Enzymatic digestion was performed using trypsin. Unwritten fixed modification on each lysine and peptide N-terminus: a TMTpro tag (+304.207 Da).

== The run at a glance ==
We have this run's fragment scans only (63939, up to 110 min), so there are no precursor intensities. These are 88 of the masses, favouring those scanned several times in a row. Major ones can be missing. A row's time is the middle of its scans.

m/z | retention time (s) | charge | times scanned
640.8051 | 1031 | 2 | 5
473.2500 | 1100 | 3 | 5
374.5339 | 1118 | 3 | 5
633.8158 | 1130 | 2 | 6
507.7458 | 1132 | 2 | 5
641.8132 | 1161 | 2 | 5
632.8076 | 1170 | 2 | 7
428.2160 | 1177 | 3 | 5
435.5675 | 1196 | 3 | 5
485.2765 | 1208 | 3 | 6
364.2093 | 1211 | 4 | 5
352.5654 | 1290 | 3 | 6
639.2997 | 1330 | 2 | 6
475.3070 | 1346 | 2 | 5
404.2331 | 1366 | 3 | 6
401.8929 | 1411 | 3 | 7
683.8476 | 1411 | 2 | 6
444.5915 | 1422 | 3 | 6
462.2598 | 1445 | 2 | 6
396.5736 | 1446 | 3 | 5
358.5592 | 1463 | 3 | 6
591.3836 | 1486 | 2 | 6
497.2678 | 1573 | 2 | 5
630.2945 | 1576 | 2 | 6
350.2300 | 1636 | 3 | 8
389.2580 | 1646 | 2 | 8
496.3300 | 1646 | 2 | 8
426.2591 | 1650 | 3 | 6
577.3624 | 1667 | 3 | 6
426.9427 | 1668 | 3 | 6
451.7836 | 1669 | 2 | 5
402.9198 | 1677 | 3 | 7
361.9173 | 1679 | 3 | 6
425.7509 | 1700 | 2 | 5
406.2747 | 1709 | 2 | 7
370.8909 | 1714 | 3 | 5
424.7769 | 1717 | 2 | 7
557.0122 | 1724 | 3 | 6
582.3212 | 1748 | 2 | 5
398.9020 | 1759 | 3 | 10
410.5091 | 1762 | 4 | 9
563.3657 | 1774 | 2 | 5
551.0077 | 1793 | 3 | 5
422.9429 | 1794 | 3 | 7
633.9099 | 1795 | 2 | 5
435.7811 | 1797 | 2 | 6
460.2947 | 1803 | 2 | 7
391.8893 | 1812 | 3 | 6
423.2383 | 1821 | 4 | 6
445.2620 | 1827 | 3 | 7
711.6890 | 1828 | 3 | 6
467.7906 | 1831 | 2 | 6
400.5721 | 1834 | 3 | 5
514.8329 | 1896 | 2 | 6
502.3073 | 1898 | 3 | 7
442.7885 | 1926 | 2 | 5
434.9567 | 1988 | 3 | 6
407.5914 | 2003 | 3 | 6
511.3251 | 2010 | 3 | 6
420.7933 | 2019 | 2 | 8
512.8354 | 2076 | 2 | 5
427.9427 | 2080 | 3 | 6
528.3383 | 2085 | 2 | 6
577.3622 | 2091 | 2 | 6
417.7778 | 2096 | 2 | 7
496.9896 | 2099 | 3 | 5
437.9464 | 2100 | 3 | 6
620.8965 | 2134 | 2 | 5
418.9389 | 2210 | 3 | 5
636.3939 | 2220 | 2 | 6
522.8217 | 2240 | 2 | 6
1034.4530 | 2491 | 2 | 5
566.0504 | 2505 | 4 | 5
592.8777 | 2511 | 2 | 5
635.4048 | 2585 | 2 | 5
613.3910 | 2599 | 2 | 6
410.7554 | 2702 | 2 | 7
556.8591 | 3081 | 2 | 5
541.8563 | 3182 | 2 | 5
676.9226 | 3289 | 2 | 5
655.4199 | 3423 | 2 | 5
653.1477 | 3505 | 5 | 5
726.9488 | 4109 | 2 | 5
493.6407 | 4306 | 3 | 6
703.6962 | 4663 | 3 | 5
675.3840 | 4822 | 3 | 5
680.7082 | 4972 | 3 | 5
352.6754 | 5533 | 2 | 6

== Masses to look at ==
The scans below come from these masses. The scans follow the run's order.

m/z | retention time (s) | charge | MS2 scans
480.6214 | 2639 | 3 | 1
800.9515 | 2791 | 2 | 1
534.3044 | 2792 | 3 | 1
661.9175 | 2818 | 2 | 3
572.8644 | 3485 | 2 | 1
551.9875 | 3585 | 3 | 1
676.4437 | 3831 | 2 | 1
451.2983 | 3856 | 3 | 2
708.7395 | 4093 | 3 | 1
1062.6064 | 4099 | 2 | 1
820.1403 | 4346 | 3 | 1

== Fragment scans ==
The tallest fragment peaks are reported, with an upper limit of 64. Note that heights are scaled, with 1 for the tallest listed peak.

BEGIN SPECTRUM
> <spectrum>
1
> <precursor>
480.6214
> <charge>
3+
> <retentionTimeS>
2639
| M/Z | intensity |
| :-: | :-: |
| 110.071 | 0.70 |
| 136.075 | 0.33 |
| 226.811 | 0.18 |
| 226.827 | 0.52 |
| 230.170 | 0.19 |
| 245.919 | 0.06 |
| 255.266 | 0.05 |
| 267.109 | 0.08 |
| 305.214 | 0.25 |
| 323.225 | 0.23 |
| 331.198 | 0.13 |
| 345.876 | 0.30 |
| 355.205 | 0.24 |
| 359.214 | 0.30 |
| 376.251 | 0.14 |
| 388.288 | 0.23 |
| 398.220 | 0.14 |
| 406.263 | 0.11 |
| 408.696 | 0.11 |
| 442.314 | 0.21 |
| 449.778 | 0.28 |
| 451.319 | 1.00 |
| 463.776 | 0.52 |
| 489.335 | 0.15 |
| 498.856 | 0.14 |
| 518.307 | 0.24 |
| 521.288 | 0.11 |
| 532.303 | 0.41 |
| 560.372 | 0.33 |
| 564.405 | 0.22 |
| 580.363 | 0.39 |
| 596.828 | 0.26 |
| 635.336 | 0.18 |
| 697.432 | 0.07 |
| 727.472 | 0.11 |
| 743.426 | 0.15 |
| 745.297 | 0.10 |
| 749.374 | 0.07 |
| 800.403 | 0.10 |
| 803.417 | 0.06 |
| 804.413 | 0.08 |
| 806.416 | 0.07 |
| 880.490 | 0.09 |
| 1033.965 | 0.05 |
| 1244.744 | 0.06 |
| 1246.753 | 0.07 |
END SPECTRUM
Matches:
- AIAHYEK | 99%
Peak identities:
451.319  y1
110.071  imm H
580.363  y2
560.372  b3
136.075  imm Y
305.214  cleaved tag
489.335  b2
743.426  y3
376.251  b1
880.490  y4
697.432  b4

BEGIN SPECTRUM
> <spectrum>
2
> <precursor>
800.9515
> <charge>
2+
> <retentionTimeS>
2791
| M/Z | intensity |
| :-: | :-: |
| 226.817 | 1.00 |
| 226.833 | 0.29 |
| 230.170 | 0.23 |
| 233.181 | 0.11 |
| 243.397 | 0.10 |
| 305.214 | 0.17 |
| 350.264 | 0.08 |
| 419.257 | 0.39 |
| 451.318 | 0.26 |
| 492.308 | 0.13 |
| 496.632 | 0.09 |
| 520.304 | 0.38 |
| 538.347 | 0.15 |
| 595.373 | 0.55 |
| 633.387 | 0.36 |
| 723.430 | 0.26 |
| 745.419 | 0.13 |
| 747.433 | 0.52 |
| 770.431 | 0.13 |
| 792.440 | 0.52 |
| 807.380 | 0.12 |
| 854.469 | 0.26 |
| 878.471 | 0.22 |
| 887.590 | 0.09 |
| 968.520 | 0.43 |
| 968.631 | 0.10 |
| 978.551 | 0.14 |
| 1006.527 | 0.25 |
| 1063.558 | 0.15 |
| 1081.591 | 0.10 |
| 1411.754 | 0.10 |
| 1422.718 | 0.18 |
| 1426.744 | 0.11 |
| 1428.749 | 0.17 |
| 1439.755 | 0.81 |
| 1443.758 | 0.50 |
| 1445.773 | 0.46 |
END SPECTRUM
Matches:
- NTINMQGSK | 99%
Peak identities:
595.373  y3
747.433  b4
792.440  parent-NH3(2+)
968.520  y6
419.257  b1
520.304  b2
633.387  b3
854.469  y5
723.430  y4
451.318  y1
1006.527  b6
878.471  b5
305.214  cleaved tag
1063.558  b7
538.347  y2
492.308  a2
1081.591  y7

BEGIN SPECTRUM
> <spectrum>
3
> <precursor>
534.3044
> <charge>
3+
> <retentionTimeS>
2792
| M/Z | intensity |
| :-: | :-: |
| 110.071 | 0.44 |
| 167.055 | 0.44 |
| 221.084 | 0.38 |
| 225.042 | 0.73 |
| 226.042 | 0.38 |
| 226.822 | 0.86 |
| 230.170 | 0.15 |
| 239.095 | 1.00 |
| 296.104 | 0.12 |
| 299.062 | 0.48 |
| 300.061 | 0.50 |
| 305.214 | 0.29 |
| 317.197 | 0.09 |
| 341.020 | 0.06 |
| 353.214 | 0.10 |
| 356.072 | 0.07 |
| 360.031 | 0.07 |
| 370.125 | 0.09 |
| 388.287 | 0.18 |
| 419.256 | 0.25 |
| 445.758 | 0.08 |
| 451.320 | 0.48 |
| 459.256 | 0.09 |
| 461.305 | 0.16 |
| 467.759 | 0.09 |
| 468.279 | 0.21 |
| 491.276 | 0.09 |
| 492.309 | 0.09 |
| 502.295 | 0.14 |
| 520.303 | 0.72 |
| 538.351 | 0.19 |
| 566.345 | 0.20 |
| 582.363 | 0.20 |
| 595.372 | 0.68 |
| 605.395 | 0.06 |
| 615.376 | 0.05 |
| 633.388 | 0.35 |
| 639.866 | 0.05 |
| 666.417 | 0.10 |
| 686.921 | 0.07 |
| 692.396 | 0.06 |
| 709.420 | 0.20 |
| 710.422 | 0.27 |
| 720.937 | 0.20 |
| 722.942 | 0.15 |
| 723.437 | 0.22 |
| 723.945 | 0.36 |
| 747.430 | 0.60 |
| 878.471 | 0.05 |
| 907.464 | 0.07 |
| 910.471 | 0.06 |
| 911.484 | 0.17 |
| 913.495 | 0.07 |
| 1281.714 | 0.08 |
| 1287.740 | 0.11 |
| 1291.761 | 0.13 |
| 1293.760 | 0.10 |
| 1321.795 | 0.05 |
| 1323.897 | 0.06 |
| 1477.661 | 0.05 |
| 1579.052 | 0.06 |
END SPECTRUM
The same neutral mass as scan 2, at another charge and at about the same time. The peaks in common include scan 2's b2, b3, b4, b5, y1, y2, y3 and y4.
Matches:
- NTINMQGSK | 99%
Peak identities:
520.303  b2
595.372  y3
747.430  b4
451.320  y1
633.388  b3
305.214  cleaved tag
419.256  b1
723.437  y4
538.351  y2
502.295  b2-H2O
353.214  y4-H2O(2+)
492.309  a2
605.395  a3
878.471  b5
615.376  b3-H2O

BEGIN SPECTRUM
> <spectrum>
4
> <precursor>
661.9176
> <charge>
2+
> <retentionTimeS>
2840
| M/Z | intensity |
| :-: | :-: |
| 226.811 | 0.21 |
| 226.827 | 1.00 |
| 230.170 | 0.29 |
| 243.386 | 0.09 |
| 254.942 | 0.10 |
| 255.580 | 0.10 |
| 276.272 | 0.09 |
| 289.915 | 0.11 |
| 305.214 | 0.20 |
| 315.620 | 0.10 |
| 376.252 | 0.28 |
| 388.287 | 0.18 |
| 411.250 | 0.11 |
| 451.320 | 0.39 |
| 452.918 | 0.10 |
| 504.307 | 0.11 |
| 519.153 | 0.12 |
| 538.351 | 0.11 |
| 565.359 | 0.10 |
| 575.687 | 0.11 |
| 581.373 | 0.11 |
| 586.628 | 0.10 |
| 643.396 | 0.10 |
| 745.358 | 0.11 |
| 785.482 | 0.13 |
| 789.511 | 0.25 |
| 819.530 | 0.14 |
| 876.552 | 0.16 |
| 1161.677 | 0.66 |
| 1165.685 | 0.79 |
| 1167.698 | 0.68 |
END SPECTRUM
Matches:
- AAGPAISK | 98%
Peak identities:
451.320  y1
376.252  b1
305.214  cleaved tag
876.552  y6
819.530  y5
785.482  b6
538.351  y2
504.307  b3

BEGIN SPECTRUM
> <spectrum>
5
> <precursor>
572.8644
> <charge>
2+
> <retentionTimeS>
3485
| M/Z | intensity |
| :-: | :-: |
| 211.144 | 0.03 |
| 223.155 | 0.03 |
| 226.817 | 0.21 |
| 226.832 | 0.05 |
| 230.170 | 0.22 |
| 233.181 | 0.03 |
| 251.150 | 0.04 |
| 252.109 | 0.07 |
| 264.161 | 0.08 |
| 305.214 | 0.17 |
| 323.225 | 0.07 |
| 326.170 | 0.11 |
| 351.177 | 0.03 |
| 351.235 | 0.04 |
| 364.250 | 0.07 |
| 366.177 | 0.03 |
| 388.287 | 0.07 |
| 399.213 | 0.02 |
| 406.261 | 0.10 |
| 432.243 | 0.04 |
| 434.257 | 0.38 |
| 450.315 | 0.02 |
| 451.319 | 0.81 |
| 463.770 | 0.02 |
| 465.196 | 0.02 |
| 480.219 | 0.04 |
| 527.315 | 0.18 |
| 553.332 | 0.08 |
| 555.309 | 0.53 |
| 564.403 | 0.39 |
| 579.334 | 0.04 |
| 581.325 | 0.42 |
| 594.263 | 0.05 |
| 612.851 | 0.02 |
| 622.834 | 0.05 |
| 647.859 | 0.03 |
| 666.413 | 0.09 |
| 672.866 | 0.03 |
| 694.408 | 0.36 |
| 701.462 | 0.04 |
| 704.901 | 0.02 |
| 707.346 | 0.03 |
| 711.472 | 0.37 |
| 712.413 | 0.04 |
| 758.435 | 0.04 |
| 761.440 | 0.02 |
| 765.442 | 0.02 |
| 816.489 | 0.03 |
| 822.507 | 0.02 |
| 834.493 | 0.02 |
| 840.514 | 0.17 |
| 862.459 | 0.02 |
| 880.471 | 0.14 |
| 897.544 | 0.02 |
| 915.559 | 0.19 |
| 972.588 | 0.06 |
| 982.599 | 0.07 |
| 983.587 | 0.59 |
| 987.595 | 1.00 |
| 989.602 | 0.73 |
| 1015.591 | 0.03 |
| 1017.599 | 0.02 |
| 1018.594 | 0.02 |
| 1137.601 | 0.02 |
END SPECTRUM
Matches: none found

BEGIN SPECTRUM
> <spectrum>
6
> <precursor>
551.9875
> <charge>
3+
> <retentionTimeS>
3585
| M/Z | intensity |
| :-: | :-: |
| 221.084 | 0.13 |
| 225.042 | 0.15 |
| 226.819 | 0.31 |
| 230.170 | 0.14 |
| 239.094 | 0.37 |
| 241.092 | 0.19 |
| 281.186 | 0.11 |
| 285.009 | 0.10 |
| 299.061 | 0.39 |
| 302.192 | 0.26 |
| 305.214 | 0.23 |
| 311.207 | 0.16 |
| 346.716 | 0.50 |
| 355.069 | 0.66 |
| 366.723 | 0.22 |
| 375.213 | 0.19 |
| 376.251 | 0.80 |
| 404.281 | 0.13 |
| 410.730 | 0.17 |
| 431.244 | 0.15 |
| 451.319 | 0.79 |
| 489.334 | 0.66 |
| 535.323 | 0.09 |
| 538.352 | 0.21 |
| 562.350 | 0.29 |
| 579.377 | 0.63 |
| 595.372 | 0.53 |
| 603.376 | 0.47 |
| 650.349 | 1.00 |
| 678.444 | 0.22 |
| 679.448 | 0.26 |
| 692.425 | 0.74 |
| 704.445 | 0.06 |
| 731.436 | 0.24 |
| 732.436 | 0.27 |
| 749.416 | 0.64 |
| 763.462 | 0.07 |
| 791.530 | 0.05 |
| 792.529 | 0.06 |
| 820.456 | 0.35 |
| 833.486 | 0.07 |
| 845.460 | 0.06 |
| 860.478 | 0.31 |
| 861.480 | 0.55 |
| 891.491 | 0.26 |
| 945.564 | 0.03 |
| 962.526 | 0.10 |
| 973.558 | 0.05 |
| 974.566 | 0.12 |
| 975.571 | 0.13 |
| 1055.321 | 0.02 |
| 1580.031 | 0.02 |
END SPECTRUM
Matches:
- VMDVAAAPGSK | 99%
Peak identities:
650.349  b3
451.319  y1
692.425  y4
749.416  b4
595.372  y3
346.716  y4(2+)
820.456  b5
891.491  b6
305.214  cleaved tag
538.352  y2
404.281  b1
962.526  b7
535.323  b2
763.462  y5

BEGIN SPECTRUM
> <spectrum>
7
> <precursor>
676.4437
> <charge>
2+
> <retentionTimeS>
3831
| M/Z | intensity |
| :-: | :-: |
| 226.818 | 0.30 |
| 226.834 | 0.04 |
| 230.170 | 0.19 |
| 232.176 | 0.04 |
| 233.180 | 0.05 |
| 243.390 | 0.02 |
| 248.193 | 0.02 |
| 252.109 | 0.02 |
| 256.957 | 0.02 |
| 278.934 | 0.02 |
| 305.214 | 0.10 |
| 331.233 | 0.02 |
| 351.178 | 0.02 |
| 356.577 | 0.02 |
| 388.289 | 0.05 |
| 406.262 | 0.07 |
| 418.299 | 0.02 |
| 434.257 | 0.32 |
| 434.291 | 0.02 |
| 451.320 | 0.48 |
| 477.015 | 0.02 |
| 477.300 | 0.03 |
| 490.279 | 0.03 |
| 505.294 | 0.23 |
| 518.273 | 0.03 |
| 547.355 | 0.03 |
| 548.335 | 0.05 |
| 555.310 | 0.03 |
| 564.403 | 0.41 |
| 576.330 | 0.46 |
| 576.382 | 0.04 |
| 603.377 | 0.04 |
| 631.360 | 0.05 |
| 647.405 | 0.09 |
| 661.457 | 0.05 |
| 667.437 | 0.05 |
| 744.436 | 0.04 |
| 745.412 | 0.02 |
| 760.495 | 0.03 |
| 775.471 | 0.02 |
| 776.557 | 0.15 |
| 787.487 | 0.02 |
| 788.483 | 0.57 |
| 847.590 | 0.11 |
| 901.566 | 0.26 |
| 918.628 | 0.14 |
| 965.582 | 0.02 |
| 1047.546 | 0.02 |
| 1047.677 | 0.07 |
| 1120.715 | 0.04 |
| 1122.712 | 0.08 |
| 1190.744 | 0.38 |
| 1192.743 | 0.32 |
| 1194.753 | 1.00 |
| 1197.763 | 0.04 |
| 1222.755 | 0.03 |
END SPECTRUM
Matches:
- EAAVILK | 95%
Peak identities:
788.483  b5
451.320  y1
576.330  b3
564.403  y2
434.257  b1
901.566  b6
505.294  b2
776.557  y4
918.628  y6
847.590  y5
305.214  cleaved tag
406.262  a1
667.437  parent-H2O(2+)
548.335  a3
477.300  a2
434.291  y1-NH3

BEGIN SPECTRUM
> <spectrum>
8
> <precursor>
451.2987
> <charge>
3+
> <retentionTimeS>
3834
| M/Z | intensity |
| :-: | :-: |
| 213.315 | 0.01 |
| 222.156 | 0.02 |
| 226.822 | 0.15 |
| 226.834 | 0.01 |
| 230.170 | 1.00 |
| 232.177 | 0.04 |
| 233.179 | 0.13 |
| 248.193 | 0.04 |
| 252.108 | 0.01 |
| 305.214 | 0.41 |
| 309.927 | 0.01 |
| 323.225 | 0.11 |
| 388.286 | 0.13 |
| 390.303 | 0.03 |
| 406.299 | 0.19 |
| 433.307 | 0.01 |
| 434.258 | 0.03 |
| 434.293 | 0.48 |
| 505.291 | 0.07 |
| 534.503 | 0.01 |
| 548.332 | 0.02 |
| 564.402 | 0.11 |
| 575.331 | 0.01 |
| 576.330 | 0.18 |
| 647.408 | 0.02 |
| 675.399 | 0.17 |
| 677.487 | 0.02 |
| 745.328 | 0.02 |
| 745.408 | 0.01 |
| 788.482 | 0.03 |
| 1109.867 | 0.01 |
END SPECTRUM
Same neutral mass as scan 7, at another charge and at about the same time. Shared peaks include scan 7's b1, b2, b3, b5 and y2.
Matches:
- EAAVILK | 98%
Peak identities:
434.293  y1-NH3
305.214  cleaved tag
576.330  b3
675.399  b4
564.402  y2
505.291  b2
788.482  b5
434.258  b1
548.332  a3
677.487  y3
433.307  y1-H2O

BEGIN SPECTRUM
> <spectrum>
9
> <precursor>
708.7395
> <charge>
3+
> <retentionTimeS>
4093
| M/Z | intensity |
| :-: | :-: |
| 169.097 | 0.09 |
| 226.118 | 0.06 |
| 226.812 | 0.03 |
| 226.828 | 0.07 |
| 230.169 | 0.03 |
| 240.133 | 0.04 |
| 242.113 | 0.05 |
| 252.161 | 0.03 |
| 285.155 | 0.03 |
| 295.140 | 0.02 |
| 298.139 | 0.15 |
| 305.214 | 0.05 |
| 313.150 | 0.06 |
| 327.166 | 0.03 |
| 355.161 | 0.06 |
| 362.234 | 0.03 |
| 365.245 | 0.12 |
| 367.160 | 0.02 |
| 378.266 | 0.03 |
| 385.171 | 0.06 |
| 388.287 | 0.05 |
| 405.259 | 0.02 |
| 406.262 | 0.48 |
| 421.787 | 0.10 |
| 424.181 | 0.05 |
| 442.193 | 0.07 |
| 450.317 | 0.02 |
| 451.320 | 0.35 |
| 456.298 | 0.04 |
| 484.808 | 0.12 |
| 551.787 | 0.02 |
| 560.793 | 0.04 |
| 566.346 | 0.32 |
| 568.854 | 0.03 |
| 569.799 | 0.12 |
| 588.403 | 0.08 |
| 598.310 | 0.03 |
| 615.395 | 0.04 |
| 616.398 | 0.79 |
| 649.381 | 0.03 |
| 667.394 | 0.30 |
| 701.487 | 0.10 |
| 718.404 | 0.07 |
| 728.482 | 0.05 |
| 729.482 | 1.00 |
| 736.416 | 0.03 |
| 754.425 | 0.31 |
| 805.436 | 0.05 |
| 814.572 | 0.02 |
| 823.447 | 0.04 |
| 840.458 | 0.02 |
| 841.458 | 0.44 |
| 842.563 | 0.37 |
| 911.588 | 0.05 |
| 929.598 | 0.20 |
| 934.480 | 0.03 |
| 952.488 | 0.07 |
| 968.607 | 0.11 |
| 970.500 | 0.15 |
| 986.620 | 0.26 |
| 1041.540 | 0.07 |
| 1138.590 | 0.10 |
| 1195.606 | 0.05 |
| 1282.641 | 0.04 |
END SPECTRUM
Matches:
- TPLIISGPAESSTDK | 99%
Peak identities:
729.482  b4
616.398  b3
406.262  b1
841.458  y5
842.563  b5
451.320  y1
566.346  y2
754.425  y4
667.394  y3
986.620  b7
929.598  b6
298.139  int. PAE
970.500  y6
569.799  y8(2+)
968.607  b7-H2O
701.487  a4
1138.590  y8
169.097  int. PA
588.403  a3
952.488  y6-H2O
1041.540  y7
313.150  int. SGPA
226.118  int. GPA
355.161  int. GPAE
385.171  int. PAES
305.214  cleaved tag
242.113  int. SGP
911.588  b6-H2O
1195.606  y9
823.447  y5-H2O
560.793  y8-H2O(2+)
1282.641  y10
598.310  y9(2+)
736.416  y4-H2O
649.381  y3-H2O
378.266  a1
814.572  a5

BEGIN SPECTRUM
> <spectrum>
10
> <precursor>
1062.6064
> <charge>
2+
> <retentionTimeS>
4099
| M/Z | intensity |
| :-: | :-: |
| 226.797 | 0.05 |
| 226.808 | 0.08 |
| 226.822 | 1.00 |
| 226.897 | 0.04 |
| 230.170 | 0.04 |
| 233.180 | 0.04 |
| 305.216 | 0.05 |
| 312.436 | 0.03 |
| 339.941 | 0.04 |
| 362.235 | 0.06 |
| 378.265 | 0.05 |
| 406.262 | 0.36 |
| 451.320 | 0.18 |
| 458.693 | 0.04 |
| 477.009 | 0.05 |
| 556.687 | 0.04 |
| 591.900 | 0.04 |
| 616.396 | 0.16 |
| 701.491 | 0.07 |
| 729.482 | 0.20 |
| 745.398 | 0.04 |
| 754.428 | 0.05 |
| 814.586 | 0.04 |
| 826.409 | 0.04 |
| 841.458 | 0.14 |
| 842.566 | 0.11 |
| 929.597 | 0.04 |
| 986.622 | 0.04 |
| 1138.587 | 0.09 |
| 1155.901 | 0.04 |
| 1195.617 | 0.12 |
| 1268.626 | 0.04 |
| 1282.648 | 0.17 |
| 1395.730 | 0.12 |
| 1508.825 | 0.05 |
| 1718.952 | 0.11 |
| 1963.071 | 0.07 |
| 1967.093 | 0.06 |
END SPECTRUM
The same neutral mass as scan 9, at another charge and at about the same time. Recurring here: scan 9's b6, b7, y1, y4, y5, y8, y9 and y10.
Matches:
- TPLIISGPAESSTDK | 99%
Peak identities:
406.262  b1
729.482  b4
451.320  y1
1282.648  y10
616.396  b3
841.458  y5
1195.617  y9
1395.730  y11
1718.952  y14
842.566  b5
1138.587  y8
701.491  a4
754.428  y4
378.265  a1
1508.825  y12
305.216  cleaved tag
929.597  b6
986.622  b7

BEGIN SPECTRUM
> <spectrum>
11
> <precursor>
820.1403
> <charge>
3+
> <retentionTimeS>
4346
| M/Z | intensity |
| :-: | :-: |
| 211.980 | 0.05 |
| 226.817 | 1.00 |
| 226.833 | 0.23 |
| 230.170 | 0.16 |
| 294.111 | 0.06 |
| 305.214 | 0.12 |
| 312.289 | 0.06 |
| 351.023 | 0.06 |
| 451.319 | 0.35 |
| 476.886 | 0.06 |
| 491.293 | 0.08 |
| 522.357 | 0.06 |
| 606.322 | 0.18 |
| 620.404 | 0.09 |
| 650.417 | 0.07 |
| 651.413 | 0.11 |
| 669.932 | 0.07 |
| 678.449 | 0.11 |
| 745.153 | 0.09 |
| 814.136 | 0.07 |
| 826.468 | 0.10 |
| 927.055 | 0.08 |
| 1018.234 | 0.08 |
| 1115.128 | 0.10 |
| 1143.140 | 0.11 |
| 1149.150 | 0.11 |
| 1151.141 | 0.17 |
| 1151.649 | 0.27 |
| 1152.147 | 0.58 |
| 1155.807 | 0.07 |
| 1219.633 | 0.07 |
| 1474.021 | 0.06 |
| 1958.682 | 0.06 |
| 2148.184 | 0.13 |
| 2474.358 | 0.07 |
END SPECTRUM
Matches:
- WDGLSQEVKEQVK | 90%
Peak identities:
451.319  y1
606.322  b2
305.214  cleaved tag
678.449  y3
826.468  b9(2+)
620.404  y5(2+)
927.055  y11(2+)
491.293  b1
1219.633  b8
814.136  parent-H2O(3+)
669.932  y6(2+)

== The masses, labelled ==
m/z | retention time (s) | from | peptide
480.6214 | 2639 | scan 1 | AIAHYEK
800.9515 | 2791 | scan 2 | NTINMQGSK
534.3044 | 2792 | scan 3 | NTINMQGSK
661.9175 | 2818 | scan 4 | AAGPAISK
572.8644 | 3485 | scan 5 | unlabelled
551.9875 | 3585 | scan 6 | VMDVAAAPGSK
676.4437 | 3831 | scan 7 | EAAVILK
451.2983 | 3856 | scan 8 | EAAVILK
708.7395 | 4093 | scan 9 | TPLIISGPAESSTDK
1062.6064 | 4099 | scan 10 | TPLIISGPAESSTDK
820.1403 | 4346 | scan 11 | WDGLSQEVKEQVK